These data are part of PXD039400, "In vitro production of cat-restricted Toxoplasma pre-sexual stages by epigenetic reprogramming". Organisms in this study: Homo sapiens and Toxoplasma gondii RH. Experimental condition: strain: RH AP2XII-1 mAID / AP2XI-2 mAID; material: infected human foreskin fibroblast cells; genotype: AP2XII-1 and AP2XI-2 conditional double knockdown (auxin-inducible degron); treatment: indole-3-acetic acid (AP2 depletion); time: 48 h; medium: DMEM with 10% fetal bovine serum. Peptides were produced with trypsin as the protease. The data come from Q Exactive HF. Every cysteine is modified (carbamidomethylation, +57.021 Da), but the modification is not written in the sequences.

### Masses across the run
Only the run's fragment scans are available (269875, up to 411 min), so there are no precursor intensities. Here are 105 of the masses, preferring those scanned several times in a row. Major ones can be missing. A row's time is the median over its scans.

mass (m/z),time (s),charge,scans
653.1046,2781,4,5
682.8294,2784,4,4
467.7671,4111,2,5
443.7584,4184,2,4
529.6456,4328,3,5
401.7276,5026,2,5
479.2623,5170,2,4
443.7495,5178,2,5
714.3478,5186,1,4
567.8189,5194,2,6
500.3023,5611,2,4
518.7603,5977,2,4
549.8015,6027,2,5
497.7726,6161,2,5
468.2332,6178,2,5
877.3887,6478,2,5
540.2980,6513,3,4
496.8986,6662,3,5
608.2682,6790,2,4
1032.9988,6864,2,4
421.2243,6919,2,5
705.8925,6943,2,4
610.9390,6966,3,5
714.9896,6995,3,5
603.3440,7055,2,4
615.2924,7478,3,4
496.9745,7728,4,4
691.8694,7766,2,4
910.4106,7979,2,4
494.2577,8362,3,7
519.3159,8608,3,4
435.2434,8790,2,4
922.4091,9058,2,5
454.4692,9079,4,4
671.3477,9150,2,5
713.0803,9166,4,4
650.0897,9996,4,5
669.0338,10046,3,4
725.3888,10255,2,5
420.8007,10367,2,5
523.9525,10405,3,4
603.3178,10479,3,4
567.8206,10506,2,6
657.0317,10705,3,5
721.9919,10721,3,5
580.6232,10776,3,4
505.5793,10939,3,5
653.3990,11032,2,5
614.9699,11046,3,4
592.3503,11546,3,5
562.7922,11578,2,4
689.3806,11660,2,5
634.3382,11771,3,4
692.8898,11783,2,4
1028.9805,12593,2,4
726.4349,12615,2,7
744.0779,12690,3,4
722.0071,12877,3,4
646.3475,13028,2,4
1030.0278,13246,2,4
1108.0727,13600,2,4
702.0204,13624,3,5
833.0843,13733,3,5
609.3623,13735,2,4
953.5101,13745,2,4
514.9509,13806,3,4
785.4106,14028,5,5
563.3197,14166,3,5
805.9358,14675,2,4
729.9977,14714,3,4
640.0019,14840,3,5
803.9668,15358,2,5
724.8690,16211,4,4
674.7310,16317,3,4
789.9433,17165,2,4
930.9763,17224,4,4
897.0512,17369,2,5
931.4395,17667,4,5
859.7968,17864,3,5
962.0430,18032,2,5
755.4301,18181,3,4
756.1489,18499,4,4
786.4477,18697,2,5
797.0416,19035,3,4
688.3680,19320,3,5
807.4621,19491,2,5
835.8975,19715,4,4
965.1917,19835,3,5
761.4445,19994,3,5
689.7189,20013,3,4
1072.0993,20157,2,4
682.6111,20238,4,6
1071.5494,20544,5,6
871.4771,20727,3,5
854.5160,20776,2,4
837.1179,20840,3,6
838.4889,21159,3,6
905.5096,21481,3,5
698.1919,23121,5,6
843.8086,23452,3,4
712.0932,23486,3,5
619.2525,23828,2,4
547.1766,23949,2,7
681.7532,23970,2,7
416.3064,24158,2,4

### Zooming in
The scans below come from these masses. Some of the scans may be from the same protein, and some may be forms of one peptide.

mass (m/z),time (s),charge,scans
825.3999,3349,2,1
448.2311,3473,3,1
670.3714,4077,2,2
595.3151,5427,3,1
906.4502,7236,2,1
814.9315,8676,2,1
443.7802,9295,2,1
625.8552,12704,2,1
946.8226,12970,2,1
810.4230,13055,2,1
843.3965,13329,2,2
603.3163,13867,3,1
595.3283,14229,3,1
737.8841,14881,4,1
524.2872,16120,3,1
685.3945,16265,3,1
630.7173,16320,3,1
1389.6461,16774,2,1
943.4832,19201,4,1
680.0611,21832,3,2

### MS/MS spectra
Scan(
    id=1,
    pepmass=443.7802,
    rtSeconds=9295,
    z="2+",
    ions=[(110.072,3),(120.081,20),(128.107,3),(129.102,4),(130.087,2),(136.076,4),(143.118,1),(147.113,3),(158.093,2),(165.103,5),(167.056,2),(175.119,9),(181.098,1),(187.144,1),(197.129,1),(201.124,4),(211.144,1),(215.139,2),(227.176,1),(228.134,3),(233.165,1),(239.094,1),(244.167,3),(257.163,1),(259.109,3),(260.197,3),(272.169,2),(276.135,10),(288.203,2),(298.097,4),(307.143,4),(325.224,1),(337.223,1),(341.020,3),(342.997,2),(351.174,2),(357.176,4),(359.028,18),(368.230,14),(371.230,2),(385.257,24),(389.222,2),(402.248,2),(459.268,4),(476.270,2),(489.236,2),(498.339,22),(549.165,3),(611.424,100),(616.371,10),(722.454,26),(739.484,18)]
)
Candidate sequences:
* FQLIPLR - 99%
Protein: TRAPPC10/Trs130 N-terminal domain-containing protein (TGRH88_047020, A0A7J6K2P8, Toxoplasma gondii)
Interpreted peaks:
| m/z | ion |
|---|---|
| 120.081 | F immonium |
| 158.093 | y1-NH3 |
| 175.119 | y1 |
| 211.144 | int IP |
| 227.176 | int LI |
| 259.109 | b2-NH3 |
| 276.135 | b2 |
| 288.203 | y2 |
| 368.230 | y3-NH3 |
| 385.257 | y3 |
| 389.222 | b3 |
| 498.339 | y4 |
| 611.424 | y5 |
| 722.454 | y6-NH3 |
| 739.484 | y6 |

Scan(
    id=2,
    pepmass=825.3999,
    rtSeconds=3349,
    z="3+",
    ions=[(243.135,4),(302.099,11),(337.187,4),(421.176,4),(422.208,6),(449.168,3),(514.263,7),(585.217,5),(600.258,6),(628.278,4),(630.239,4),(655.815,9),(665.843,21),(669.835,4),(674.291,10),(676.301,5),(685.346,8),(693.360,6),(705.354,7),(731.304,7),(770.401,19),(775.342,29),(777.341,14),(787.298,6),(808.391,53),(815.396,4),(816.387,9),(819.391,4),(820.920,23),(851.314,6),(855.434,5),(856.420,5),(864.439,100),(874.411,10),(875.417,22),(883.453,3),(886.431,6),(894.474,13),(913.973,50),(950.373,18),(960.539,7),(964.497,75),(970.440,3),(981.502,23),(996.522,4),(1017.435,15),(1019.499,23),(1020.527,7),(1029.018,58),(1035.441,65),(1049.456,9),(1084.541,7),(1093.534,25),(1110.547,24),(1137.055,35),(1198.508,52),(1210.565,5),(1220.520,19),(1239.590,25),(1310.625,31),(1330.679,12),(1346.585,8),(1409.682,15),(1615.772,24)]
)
Candidate sequences:
* SNSEETVSTGIGESAEASPVNRPR - 90%
Protein: Transmembrane protein (TGRH88_045940, A0A7J6K0G5, Toxoplasma gondii)
Interpreted peaks:
| m/z | ion |
|---|---|
| 630.239 | b6-H2O |
| 685.346 | y13++ |
| 770.401 | y15++ |
| 819.391 | precursor-H2O+++ |
| 820.920 | y16++ |
| 855.434 | y17-H2O++ |
| 864.439 | y17++ |
| 913.973 | y18++ |
| 964.497 | y19++ |
| 1029.018 | y20++ |
| 1084.541 | y21-H2O++ |
| 1093.534 | y21++ |
| 1137.055 | y22++ |

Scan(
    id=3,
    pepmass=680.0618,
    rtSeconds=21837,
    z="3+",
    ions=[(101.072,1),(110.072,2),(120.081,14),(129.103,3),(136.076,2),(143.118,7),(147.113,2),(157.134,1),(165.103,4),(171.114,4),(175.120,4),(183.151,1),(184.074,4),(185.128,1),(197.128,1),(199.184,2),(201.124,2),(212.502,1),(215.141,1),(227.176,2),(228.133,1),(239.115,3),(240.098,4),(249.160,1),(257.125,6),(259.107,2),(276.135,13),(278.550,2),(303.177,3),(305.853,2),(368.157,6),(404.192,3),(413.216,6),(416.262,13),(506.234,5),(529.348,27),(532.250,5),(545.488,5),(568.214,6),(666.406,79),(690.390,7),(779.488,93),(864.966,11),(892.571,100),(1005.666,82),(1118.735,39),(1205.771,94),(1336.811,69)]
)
Candidate sequences:
* AVFQQQMSLLLLHILQR - 99%
Protein: Transmembrane protein (TGRH88_025220, A0A7J6K9J3, Toxoplasma gondii)
Interpreted peaks:
| m/z | ion |
|---|---|
| 101.072 | Q immonium |
| 110.072 | H immonium |
| 120.081 | F immonium |
| 143.118 | a2 |
| 171.114 | b2 |
| 175.120 | y1 |
| 201.124 | int SL |
| 227.176 | int LL |
| 257.125 | int QQ |
| 276.135 | int FQ |
| 303.177 | y2 |
| 404.192 | int FQQ |
| 416.262 | y3 |
| 529.348 | y4 |
| 532.250 | int FQQQ |
| 666.406 | y5 |
| 779.488 | y6 |
| 892.571 | y7 |
| 1005.666 | y8 |
| 1118.735 | y9 |
| 1205.771 | y10 |
| 1336.811 | y11 |

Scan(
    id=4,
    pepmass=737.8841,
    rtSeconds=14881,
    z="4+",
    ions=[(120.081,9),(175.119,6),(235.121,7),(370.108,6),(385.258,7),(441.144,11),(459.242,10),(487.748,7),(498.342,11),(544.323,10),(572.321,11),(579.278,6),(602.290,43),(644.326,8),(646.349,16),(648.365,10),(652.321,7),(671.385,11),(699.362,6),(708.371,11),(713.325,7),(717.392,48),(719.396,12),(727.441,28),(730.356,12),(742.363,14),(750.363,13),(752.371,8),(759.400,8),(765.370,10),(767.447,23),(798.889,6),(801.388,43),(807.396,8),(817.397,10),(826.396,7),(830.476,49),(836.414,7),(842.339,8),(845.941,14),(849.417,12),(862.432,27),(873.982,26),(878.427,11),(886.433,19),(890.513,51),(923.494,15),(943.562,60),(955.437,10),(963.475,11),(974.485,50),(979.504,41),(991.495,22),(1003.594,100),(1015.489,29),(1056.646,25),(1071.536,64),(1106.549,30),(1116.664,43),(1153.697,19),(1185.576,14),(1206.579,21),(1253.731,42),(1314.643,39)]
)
Candidate sequences:
* QLPHIVGMDPDYAEEHILYTQLPLR - 90%
Protein: Transmembrane protein (TGRH88_045940, A0A7J6K0G5, Toxoplasma gondii)
Interpreted peaks:
| m/z | ion |
|---|---|
| 175.119 | y1 |
| 235.121 | int PH |
| 385.258 | y3 |
| 459.242 | b4-NH3 |
| 487.748 | b9-NH3++ |
| 498.342 | y4 |
| 572.321 | b5-NH3 |
| 602.290 | b11++ |
| 671.385 | b6-NH3 |
| 727.441 | y6 |
| 890.513 | y7 |
| 974.485 | b9-NH3 |
| 979.504 | y16++ |
| 991.495 | b9 |
| 1003.594 | y8 |
| 1071.536 | b10-NH3 |
| 1116.664 | y9 |
| 1185.576 | b11-H2O |
| 1253.731 | y10 |

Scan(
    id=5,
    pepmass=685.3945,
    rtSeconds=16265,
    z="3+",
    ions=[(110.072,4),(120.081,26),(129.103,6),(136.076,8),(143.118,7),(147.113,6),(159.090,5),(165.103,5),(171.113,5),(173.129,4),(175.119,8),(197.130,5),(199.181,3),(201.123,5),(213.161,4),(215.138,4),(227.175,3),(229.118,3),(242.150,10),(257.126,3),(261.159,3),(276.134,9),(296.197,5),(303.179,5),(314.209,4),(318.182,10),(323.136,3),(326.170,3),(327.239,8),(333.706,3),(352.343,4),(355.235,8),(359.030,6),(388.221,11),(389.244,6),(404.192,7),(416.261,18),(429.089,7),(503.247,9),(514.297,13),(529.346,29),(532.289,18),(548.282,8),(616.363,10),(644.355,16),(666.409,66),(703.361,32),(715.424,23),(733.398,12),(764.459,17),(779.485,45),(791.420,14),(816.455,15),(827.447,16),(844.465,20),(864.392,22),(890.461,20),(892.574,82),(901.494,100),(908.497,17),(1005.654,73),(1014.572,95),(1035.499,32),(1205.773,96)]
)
Against scan 3, the neutral mass is about 16.00 Da heavier. The peaks in common include scan 3's y2, y3, y4, y5, y6, y7, y8 and y10.
Candidate sequences:
* AVFQQQM(ox)SLLLLHILQR - 99%
Protein: Transmembrane protein (TGRH88_025220, A0A7J6K9J3, Toxoplasma gondii)
Interpreted peaks:
| m/z | ion |
|---|---|
| 110.072 | H immonium |
| 120.081 | F immonium |
| 143.118 | a2 |
| 171.113 | b2 |
| 173.129 | int SL-CO |
| 175.119 | y1 |
| 199.181 | int LL-CO |
| 201.123 | int SL |
| 227.175 | int LL |
| 242.150 | int LQ |
| 257.126 | int QQ |
| 276.134 | int FQ |
| 296.197 | int SLL-H2O |
| 303.179 | y2 |
| 314.209 | int SLL |
| 318.182 | b3 |
| 333.706 | y5++ |
| 355.235 | int ILQ |
| 404.192 | int FQQ |
| 416.261 | y3 |
| 529.346 | y4 |
| 666.409 | y5 |
| 779.485 | y6 |
| 892.574 | y7 |
| 1005.654 | y8 |
| 1205.773 | y10 |

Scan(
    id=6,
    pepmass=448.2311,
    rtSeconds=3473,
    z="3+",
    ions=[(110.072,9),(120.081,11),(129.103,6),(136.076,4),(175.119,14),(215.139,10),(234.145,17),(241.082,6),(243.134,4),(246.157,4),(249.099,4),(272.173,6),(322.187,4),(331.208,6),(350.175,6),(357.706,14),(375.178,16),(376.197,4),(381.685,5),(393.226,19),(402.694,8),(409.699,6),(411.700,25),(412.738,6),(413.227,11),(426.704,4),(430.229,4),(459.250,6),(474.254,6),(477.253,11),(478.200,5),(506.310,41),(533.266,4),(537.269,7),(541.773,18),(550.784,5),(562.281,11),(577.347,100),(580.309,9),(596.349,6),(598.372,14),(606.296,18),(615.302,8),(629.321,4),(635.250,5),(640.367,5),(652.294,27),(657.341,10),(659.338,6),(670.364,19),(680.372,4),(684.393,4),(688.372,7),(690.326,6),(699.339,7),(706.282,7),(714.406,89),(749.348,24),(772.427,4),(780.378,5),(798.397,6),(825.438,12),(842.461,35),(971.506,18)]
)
Candidate sequences:
* LEEEQHALFAR - 99%
Protein: Isoform 4 of Inhibitor of nuclear factor kappa-B kinase-interacting protein (IKBIP, Q70UQ0-4, Homo sapiens)
Interpreted peaks:
| m/z | ion |
|---|---|
| 110.072 | H immonium |
| 120.081 | F immonium |
| 175.119 | y1 |
| 215.139 | a2 |
| 243.134 | b2 |
| 246.157 | y2 |
| 322.187 | int HAL |
| 357.706 | y6++ |
| 376.197 | y3-NH3 |
| 393.226 | y3 |
| 413.227 | y7-NH3++ |
| 477.253 | y8-H2O++ |
| 506.310 | y4 |
| 541.773 | y9-H2O++ |
| 550.784 | y9++ |
| 577.347 | y5 |
| 606.296 | y10-H2O++ |
| 615.302 | y10++ |
| 714.406 | y6 |
| 825.438 | y7-NH3 |
| 842.461 | y7 |
| 971.506 | y8 |

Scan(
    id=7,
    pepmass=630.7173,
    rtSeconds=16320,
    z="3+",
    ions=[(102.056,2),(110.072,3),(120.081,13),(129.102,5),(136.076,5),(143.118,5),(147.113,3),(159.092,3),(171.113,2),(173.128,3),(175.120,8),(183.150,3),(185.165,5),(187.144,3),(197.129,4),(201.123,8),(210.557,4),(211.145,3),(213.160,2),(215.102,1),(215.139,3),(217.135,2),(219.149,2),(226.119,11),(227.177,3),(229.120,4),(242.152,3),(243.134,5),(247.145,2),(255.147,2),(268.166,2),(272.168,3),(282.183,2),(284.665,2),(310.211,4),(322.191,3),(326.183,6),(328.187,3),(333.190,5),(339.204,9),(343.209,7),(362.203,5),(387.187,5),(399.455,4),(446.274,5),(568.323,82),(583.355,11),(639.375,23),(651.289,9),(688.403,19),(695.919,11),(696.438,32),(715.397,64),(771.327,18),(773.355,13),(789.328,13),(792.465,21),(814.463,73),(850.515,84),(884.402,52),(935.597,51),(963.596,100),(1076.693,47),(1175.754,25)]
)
Candidate sequences:
* IRVDVLPGLLVFPQPAR - 98%
Protein: TRAPPC10/Trs130 N-terminal domain-containing protein (TGRH88_047020, A0A7J6K2P8, Toxoplasma gondii)
Interpreted peaks:
| m/z | ion |
|---|---|
| 120.081 | F immonium |
| 143.118 | int GL-CO |
| 171.113 | int GL |
| 175.120 | y1 |
| 183.150 | int LP-CO |
| 185.165 | int VL-CO |
| 211.145 | int LP |
| 213.160 | int VL |
| 215.102 | int VD |
| 219.149 | int VF-CO |
| 226.119 | int PQ |
| 227.177 | int LL |
| 247.145 | int VF |
| 268.166 | int LPG |
| 284.665 | y5++ |
| 310.211 | int VLP |
| 326.183 | y3-NH3 |
| 328.187 | int DVL |
| 343.209 | y3 |
| 568.323 | y5 |
| 583.355 | b5 |
| 696.438 | b6 |
| 715.397 | y6 |
| 814.463 | y7 |
| 850.515 | b8 |
| 963.596 | b9 |
| 1076.693 | b10 |
| 1175.754 | b11 |

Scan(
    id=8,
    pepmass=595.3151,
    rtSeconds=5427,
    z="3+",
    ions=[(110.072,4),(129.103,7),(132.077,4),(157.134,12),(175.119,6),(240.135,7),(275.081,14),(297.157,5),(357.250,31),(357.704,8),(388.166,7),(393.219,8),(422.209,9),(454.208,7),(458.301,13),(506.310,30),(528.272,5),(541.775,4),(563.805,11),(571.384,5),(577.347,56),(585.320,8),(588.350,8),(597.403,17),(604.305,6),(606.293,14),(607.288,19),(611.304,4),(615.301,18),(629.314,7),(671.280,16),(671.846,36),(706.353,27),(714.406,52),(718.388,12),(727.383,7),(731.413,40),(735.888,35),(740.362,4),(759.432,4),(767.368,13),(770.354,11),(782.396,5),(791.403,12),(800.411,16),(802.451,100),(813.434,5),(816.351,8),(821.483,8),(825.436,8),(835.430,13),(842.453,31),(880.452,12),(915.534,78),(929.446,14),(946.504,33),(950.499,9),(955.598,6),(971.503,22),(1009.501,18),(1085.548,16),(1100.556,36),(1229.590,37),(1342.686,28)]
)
Relative to scan 6, the neutral mass is about 441.25 Da heavier. Shared peaks include that scan's y3, y4, y5, y6, y6++, y7, y8 and y10++.
Candidate sequences:
* AIEKLEEEQHALFAR - 99%
Protein: Isoform 4 of Inhibitor of nuclear factor kappa-B kinase-interacting protein (IKBIP, Q70UQ0-4, Homo sapiens)
Interpreted peaks:
| m/z | ion |
|---|---|
| 110.072 | H immonium |
| 157.134 | a2 |
| 175.119 | y1 |
| 357.704 | y6++ |
| 393.219 | y3 |
| 506.310 | y4 |
| 541.775 | y9-H2O++ |
| 577.347 | y5 |
| 604.305 | b10++ |
| 606.293 | y10-H2O++ |
| 615.301 | y10++ |
| 671.846 | y11++ |
| 714.406 | y6 |
| 727.383 | y12-NH3++ |
| 735.888 | y12++ |
| 791.403 | y13-H2O++ |
| 800.411 | y13++ |
| 813.434 | b7 |
| 825.436 | y7-NH3 |
| 842.453 | y7 |
| 971.503 | y8 |
| 1100.556 | y9 |
| 1229.590 | y10 |
| 1342.686 | y11 |

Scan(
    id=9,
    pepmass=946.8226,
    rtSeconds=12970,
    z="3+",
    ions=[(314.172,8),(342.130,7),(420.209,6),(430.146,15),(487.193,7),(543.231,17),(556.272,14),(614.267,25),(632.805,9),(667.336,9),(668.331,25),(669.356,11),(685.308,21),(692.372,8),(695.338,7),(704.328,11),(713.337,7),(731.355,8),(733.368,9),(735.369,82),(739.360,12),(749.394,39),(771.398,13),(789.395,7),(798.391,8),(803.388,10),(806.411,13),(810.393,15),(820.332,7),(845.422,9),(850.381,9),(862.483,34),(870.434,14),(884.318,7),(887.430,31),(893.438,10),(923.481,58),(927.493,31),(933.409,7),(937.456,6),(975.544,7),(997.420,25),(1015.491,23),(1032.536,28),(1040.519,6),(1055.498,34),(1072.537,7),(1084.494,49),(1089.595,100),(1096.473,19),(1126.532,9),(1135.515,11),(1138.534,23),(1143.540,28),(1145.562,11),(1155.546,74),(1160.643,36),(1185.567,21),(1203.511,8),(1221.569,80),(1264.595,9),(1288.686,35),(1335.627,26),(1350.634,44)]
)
Candidate sequences:
* LHVNVSCLPDEAAAAGAAGGILGNQGFVK isolated at M+2 - 90%
Protein: Transmembrane protein (TGRH88_025220, A0A7J6K9J3, Toxoplasma gondii)
Interpreted peaks:
| m/z | ion |
|---|---|
| 342.130 | int PDE |
| 632.805 | b11++ |
| 668.331 | b12++ |
| 692.372 | y6 |
| 695.338 | b13-NH3++ |
| 739.360 | b14++ |
| 749.394 | y7 |
| 803.388 | b16++ |
| 810.393 | b7 |
| 862.483 | y8 |
| 923.481 | b8 |
| 975.544 | y9 |
| 1089.595 | y11 |
| 1160.643 | y12 |
| 1185.567 | b25-NH3++ |
| 1264.595 | b11 |
| 1288.686 | y14 |
| 1335.627 | b12 |

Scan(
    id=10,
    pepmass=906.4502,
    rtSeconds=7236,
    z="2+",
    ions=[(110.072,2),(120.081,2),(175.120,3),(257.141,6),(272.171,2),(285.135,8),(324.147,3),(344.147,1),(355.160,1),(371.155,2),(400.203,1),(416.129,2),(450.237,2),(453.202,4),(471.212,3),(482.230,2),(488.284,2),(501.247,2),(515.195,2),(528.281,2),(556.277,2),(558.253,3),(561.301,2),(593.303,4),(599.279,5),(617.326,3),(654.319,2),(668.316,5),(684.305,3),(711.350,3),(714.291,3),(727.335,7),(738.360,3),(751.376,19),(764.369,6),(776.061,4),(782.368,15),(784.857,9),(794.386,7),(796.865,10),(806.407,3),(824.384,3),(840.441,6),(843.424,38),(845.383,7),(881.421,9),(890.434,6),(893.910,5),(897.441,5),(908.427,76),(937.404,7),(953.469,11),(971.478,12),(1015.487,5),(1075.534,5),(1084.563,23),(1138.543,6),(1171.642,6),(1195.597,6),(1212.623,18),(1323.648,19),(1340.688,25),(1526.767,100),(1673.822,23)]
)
Candidate sequences:
* HFWQQLQPEEEALR isolated at M+1 - 99%
Protein: Transmembrane protein (TGRH88_045940, A0A7J6K0G5, Toxoplasma gondii)
Interpreted peaks:
| m/z | ion |
|---|---|
| 110.072 | H immonium |
| 120.081 | F immonium |
| 175.120 | y1 |
| 257.141 | a2 |
| 285.135 | b2 |
| 355.160 | int QPE |
| 453.202 | b3-H2O |
| 471.212 | b3 |
| 488.284 | y4 |
| 599.279 | b4 |
| 617.326 | y5 |
| 727.335 | b5 |
| 843.424 | y7 |
| 897.441 | precursor-NH3++ |
| 953.469 | y8-H2O |
| 971.478 | y8 |
| 1084.563 | y9 |
| 1195.597 | y10-NH3 |
| 1212.623 | y10 |
| 1323.648 | y11-NH3 |
| 1340.688 | y11 |
| 1526.767 | y12 |
| 1673.822 | y13 |

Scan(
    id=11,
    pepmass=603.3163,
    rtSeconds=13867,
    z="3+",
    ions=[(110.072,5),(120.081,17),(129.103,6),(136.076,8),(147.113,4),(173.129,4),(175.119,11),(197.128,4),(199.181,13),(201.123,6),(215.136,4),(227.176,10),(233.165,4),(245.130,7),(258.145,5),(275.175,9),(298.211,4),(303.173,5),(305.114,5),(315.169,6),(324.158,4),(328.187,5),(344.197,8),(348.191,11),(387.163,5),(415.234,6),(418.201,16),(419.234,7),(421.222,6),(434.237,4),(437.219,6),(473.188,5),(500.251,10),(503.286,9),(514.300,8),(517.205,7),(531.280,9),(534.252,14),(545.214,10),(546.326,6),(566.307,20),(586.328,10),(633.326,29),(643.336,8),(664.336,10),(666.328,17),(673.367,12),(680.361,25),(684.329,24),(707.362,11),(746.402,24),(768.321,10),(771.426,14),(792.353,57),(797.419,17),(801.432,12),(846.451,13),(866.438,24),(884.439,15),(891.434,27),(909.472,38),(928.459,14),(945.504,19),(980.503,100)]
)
Candidate sequences:
* DRDLPSLSMLYEQLK - 90%
Protein: Transmembrane protein (TGRH88_045940, A0A7J6K0G5, Toxoplasma gondii)
Interpreted peaks:
| m/z | ion |
|---|---|
| 129.103 | y1-H2O |
| 136.076 | Y immonium |
| 147.113 | y1 |
| 387.163 | b3 |
| 500.251 | b4 |
| 666.328 | b6-H2O |
| 680.361 | y5 |
| 684.329 | b6 |
| 797.419 | b7 |
| 866.438 | b8-H2O |
| 884.439 | b8 |

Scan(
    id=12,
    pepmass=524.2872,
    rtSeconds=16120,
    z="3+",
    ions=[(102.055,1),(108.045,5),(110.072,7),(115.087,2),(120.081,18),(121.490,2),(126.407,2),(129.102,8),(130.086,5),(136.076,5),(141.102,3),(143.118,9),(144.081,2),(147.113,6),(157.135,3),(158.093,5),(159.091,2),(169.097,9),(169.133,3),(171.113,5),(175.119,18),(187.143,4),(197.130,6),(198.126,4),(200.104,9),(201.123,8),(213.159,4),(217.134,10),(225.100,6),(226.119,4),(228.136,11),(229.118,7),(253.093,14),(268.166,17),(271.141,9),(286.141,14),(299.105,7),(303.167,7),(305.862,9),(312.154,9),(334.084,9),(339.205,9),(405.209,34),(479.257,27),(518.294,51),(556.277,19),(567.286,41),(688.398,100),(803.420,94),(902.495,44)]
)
Candidate sequences:
* ADVAQALVDGLLTER - 99%
Protein: Transmembrane protein (TGRH88_045940, A0A7J6K0G5, Toxoplasma gondii)
Interpreted peaks:
| m/z | ion |
|---|---|
| 102.055 | E immonium |
| 143.118 | int VA-CO |
| 158.093 | y1-NH3 |
| 171.113 | int VA |
| 175.119 | y1 |
| 200.104 | int AQ |
| 213.159 | int LV |
| 271.141 | int AQA |
| 286.141 | b3 |
| 405.209 | y3 |
| 518.294 | y4 |
| 556.277 | b6 |
| 688.398 | y6 |
| 803.420 | y7 |
| 902.495 | y8 |

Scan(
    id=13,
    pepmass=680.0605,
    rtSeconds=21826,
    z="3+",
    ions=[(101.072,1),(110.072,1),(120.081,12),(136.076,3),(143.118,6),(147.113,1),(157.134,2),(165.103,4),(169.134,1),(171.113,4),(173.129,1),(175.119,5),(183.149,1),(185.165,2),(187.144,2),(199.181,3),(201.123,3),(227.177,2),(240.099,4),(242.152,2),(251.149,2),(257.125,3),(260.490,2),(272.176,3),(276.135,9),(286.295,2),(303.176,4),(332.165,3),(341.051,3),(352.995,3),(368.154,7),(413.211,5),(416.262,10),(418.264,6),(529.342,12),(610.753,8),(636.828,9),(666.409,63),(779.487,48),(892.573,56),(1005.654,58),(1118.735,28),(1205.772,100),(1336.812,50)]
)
Same precursor as scan 3 and at about the same time. Shared peaks include that scan's y4, y5, y6, y7, y8, y9, y10 and y11.
Candidate sequences:
* AVFQQQMSLLLLHILQR - 99%
Protein: Transmembrane protein (TGRH88_025220, A0A7J6K9J3, Toxoplasma gondii)
Interpreted peaks:
| m/z | ion |
|---|---|
| 101.072 | Q immonium |
| 110.072 | H immonium |
| 120.081 | F immonium |
| 143.118 | a2 |
| 171.113 | b2 |
| 173.129 | int SL-CO |
| 175.119 | y1 |
| 199.181 | int LL-CO |
| 201.123 | int SL |
| 227.177 | int LL |
| 242.152 | int LQ |
| 251.149 | int LH |
| 257.125 | int QQ |
| 276.135 | int FQ |
| 303.176 | y2 |
| 332.165 | int MSL |
| 416.262 | y3 |
| 529.342 | y4 |
| 666.409 | y5 |
| 779.487 | y6 |
| 892.573 | y7 |
| 1005.654 | y8 |
| 1118.735 | y9 |
| 1205.772 | y10 |
| 1336.812 | y11 |

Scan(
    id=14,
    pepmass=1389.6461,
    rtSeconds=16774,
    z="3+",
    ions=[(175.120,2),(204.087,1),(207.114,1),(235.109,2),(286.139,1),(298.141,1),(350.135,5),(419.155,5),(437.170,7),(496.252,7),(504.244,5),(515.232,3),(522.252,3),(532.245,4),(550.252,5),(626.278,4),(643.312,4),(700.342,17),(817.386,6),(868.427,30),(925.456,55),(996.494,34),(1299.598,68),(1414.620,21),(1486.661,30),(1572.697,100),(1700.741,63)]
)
Candidate sequences: unknown

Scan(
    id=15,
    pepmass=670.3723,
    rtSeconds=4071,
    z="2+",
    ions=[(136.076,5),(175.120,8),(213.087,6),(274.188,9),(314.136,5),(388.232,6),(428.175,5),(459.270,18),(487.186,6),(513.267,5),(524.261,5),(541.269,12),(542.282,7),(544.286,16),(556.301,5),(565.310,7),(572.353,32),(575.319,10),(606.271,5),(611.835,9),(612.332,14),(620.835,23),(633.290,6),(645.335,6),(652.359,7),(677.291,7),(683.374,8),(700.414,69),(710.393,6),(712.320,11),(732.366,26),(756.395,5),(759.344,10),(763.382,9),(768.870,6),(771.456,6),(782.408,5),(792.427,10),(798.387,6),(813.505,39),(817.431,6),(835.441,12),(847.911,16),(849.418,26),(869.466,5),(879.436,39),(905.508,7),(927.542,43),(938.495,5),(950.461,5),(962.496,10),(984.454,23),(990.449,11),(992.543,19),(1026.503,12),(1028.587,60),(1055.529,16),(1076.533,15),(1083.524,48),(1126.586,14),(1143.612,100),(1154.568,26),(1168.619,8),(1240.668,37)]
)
Candidate sequences:
* VPDTNLQLAAAAR - 99%
Protein: Transmembrane protein (TGRH88_025220, A0A7J6K9J3, Toxoplasma gondii)
Interpreted peaks:
| m/z | ion |
|---|---|
| 175.120 | y1 |
| 213.087 | int PD |
| 314.136 | int PDT |
| 388.232 | y4 |
| 459.270 | y5 |
| 572.353 | y6 |
| 611.835 | y12-H2O++ |
| 620.835 | y12++ |
| 700.414 | y7 |
| 813.505 | y8 |
| 927.542 | y9 |
| 1028.587 | y10 |
| 1126.586 | y11-NH3 |
| 1143.612 | y11 |
| 1240.668 | y12 |

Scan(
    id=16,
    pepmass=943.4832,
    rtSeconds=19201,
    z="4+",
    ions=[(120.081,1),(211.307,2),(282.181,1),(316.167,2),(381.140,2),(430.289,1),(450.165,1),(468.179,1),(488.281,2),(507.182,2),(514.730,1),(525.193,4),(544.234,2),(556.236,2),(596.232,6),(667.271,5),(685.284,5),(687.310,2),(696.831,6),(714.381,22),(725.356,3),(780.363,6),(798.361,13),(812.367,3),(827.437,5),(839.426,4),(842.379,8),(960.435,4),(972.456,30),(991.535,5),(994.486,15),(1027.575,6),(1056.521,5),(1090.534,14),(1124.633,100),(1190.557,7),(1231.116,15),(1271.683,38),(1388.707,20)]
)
Candidate sequences:
* EPGDSGAALPVPAFPIAYHDDQHLFPSLLPEIEAR isolated at M+1 - 90%
Protein: TRAPPC10/Trs130 N-terminal domain-containing protein (TGRH88_047020, A0A7J6K2P8, Toxoplasma gondii)
Interpreted peaks:
| m/z | ion |
|---|---|
| 120.081 | F immonium |
| 282.181 | int ALP |
| 316.167 | int PAF |
| 381.140 | b4-H2O |
| 468.179 | b5-H2O |
| 488.281 | y4 |
| 525.193 | b6-H2O |
| 596.232 | b7-H2O |
| 667.271 | b8-H2O |
| 685.284 | b8 |
| 714.381 | y6 |
| 780.363 | b9-H2O |
| 798.361 | b9 |
| 994.486 | b11 |
| 1027.575 | y9 |
| 1090.534 | y18++ |
| 1124.633 | y10 |
| 1231.116 | y21++ |
| 1271.683 | y11 |
| 1388.707 | y24++ |

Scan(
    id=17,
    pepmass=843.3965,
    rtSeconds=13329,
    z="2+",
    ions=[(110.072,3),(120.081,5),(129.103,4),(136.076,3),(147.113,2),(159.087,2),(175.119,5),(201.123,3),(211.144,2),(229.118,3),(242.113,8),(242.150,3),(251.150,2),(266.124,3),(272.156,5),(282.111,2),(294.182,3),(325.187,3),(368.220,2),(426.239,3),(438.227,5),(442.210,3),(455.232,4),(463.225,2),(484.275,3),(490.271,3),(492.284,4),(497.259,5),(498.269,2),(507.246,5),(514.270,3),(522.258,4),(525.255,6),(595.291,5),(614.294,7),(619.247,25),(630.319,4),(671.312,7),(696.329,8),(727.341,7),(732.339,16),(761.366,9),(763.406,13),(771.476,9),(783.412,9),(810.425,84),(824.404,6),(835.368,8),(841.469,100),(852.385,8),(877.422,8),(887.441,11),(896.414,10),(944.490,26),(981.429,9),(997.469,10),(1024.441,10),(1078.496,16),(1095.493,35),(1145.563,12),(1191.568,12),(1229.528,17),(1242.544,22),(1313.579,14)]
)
Candidate sequences: unknown

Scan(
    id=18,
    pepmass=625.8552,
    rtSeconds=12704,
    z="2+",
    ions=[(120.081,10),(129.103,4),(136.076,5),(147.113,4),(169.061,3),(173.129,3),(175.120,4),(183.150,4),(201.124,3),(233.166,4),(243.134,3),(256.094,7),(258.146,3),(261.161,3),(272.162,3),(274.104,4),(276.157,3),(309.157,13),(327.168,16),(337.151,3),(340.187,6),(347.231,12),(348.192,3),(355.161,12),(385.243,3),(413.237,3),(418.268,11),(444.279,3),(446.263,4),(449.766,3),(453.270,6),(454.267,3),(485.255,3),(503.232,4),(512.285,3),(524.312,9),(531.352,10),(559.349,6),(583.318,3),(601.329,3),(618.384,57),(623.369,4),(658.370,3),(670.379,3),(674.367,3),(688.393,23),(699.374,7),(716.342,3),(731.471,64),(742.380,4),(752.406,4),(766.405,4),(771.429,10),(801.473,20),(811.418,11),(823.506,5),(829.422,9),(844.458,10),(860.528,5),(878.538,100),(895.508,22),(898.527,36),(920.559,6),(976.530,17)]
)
Candidate sequences:
* EGSVFLSLASLK - 99%
Protein: Transmembrane protein (TGRH88_025220, A0A7J6K9J3, Toxoplasma gondii)
Interpreted peaks:
| m/z | ion |
|---|---|
| 120.081 | F immonium |
| 129.103 | y1-H2O |
| 147.113 | y1 |
| 169.061 | b2-H2O |
| 173.129 | int LS-CO |
| 201.124 | int LS |
| 233.166 | int FL-CO |
| 256.094 | b3-H2O |
| 261.161 | int FL |
| 272.162 | int SLA |
| 274.104 | b3 |
| 347.231 | y3 |
| 348.192 | int FLS |
| 355.161 | b4-H2O |
| 418.268 | y4 |
| 524.312 | y10-NH3++ |
| 531.352 | y5 |
| 618.384 | y6 |
| 731.471 | y7 |
| 860.528 | y8-H2O |
| 878.538 | y8 |
Likely co-fragmented peptide: KHSEFISFPIELAVEK, 3+, precursor 625.34. Ions: y2 276.157, y4 446.263, y5 559.349, y6 688.393, y7 801.473, b7 829.422, y8 898.527

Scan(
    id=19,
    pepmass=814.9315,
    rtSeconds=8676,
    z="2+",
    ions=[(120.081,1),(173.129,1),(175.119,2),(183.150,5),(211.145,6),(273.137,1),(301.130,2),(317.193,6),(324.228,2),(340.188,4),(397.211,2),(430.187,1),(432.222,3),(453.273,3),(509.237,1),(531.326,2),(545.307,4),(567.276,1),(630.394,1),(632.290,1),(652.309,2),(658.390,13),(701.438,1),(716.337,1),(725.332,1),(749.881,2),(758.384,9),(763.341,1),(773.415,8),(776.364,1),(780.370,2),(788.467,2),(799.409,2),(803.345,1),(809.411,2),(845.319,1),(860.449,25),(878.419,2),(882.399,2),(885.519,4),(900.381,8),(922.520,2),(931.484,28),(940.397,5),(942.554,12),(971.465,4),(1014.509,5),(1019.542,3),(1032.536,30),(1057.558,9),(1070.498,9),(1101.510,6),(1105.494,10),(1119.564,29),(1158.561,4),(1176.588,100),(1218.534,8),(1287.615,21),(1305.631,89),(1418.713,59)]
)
Candidate sequences:
* LPLEGSTASDIIDAAR - 99%
Protein: Transmembrane protein (TGRH88_025220, A0A7J6K9J3, Toxoplasma gondii)
Interpreted peaks:
| m/z | ion |
|---|---|
| 175.119 | y1 |
| 183.150 | a2 |
| 211.145 | b2 |
| 317.193 | y3 |
| 324.228 | b3 |
| 340.188 | int PLE |
| 397.211 | int PLEG |
| 432.222 | y4 |
| 453.273 | b4 |
| 545.307 | y5 |
| 658.390 | y6 |
| 749.881 | y15-NH3++ |
| 758.384 | y15++ |
| 773.415 | y7 |
| 860.449 | y8 |
| 931.484 | y9 |
| 971.465 | b10 |
| 1032.536 | y10 |
| 1119.564 | y11 |
| 1176.588 | y12 |
| 1287.615 | y13-H2O |
| 1305.631 | y13 |
| 1418.713 | y14 |

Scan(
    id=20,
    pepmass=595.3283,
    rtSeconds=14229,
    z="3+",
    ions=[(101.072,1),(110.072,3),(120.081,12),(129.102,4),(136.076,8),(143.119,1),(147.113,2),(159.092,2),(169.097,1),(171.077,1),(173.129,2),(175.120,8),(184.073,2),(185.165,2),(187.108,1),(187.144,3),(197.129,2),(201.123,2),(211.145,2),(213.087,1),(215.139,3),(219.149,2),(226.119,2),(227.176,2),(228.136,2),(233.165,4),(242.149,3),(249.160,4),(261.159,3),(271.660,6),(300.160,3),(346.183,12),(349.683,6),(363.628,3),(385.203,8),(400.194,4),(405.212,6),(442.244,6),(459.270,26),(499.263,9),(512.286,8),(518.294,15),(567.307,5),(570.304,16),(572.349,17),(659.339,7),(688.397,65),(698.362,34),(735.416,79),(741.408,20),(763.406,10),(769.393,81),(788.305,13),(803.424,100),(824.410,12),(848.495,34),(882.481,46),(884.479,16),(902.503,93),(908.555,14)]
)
Compared with scan 12, the neutral mass is about 213.12 Da heavier. Recurring here: scan 12's y1, y3, y4, y6, y7 and y8. Moved by the same mass: scan 12's b3 to 499.263 (b5 here), b6 to 769.393 (b8 here).
Candidate sequences:
* GRADVAQALVDGLLTER - 99%
Protein: Transmembrane protein (TGRH88_045940, A0A7J6K0G5, Toxoplasma gondii)
Interpreted peaks:
| m/z | ion |
|---|---|
| 101.072 | Q immonium |
| 175.120 | y1 |
| 187.144 | int LT-CO |
| 197.129 | int LT-H2O |
| 215.139 | int LT |
| 227.176 | int LL |
| 349.683 | b7++ |
| 385.203 | b8++ |
| 400.194 | b4 |
| 405.212 | y3 |
| 442.244 | int RADV |
| 499.263 | b5 |
| 518.294 | y4 |
| 570.304 | b6 |
| 688.397 | y6 |
| 698.362 | b7 |
| 741.408 | y14-H2O++ |
| 769.393 | b8 |
| 803.424 | y7 |
| 882.481 | b9 |
| 884.479 | y8-H2O |
| 902.503 | y8 |
Likely co-fragmented peptide: WGTDEAQFIYILGNR, 3+, precursor 594.97. Ions: y3 346.183, y4 459.270, y5 572.349, y6 735.416, y7 848.495

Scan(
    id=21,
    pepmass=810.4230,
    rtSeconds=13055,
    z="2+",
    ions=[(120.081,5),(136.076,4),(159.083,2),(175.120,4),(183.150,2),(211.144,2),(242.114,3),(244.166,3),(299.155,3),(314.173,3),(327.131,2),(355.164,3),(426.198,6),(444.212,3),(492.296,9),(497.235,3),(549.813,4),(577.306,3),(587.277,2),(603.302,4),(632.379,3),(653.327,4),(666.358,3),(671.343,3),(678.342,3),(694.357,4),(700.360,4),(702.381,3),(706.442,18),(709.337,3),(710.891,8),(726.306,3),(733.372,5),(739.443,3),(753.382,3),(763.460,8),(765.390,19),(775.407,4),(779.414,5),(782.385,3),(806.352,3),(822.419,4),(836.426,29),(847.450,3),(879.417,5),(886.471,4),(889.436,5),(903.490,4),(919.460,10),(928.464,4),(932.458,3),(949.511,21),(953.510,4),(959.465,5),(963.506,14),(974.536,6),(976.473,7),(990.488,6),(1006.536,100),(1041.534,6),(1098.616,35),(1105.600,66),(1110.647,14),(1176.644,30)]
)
Candidate sequences:
* ASVDAAVGLAASDFLGR - 99%
Protein: Transmembrane protein (TGRH88_025220, A0A7J6K9J3, Toxoplasma gondii)
Interpreted peaks:
| m/z | ion |
|---|---|
| 120.081 | F immonium |
| 175.120 | y1 |
| 355.164 | b4-H2O |
| 426.198 | b5-H2O |
| 444.212 | b5 |
| 492.296 | y4 |
| 497.235 | b6-H2O |
| 653.327 | b8-H2O |
| 671.343 | b8 |
| 694.357 | y6 |
| 765.390 | y7 |
| 836.426 | y8 |
| 949.511 | y9 |
| 1006.536 | y10 |
| 1105.600 | y11 |
| 1176.644 | y12 |

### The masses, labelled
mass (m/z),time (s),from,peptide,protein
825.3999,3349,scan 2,SNSEETVSTGIGESAEASPVNRPR,Transmembrane protein (A0A7J6K0G5)
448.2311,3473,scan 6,LEEEQHALFAR,IKBIP
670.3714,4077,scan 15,VPDTNLQLAAAAR,Transmembrane protein (A0A7J6K9J3)
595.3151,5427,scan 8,AIEKLEEEQHALFAR,IKBIP
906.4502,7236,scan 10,HFWQQLQPEEEALR isolated at M+1,Transmembrane protein (A0A7J6K0G5)
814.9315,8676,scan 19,LPLEGSTASDIIDAAR,Transmembrane protein (A0A7J6K9J3)
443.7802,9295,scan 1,FQLIPLR,TRAPPC10/Trs130 N-terminal domain-containing protein (A0A7J6K2P8)
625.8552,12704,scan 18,EGSVFLSLASLK,Transmembrane protein (A0A7J6K9J3)
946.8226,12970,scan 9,LHVNVSCLPDEAAAAGAAGGILGNQGFVK isolated at M+2,Transmembrane protein (A0A7J6K9J3)
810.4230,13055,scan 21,ASVDAAVGLAASDFLGR,Transmembrane protein (A0A7J6K9J3)
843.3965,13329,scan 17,unknown,-
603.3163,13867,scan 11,DRDLPSLSMLYEQLK,Transmembrane protein (A0A7J6K0G5)
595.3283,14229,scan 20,GRADVAQALVDGLLTER,Transmembrane protein (A0A7J6K0G5)
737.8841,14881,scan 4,QLPHIVGMDPDYAEEHILYTQLPLR,Transmembrane protein (A0A7J6K0G5)
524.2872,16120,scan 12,ADVAQALVDGLLTER,Transmembrane protein (A0A7J6K0G5)
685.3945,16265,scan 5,AVFQQQM(ox)SLLLLHILQR,Transmembrane protein (A0A7J6K9J3)
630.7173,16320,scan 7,IRVDVLPGLLVFPQPAR,TRAPPC10/Trs130 N-terminal domain-containing protein (A0A7J6K2P8)
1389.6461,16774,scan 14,unknown,-
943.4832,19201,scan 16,EPGDSGAALPVPAFPIAYHDDQHLFPSLLPEIEAR isolated at M+1,TRAPPC10/Trs130 N-terminal domain-containing protein (A0A7J6K2P8)
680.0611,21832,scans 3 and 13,AVFQQQMSLLLLHILQR,Transmembrane protein (A0A7J6K9J3)

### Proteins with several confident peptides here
- Scans 1, 7 and 16: 3 peptides of TRAPPC10/Trs130 N-terminal domain-containing protein (TGRH88_047020, A0A7J6K2P8, Toxoplasma gondii). These scans cover residues 6-40, 2070-2086 and 3506-3512 of its 3648 residues.
- Scans 2, 4, 10, 11, 12 and 20: 6 peptides of Transmembrane protein (TGRH88_045940, A0A7J6K0G5, Toxoplasma gondii). These scans cover residues 34-57, 158-174, 265-278, 297-311 and 332-356 of its 378 residues.
- Scans 3, 5, 9, 13, 15, 18, 19 and 21: 6 peptides of Transmembrane protein (TGRH88_025220, A0A7J6K9J3, Toxoplasma gondii). These scans cover residues 364-380, 419-446, 496-512, 644-656 and 660-688 of its 704 residues.
- Scans 6 and 8: 2 peptides of Isoform 4 of Inhibitor of nuclear factor kappa-B kinase-interacting protein (IKBIP, Q70UQ0-4, Homo sapiens). These scans cover residues 237-251 of its 377 residues.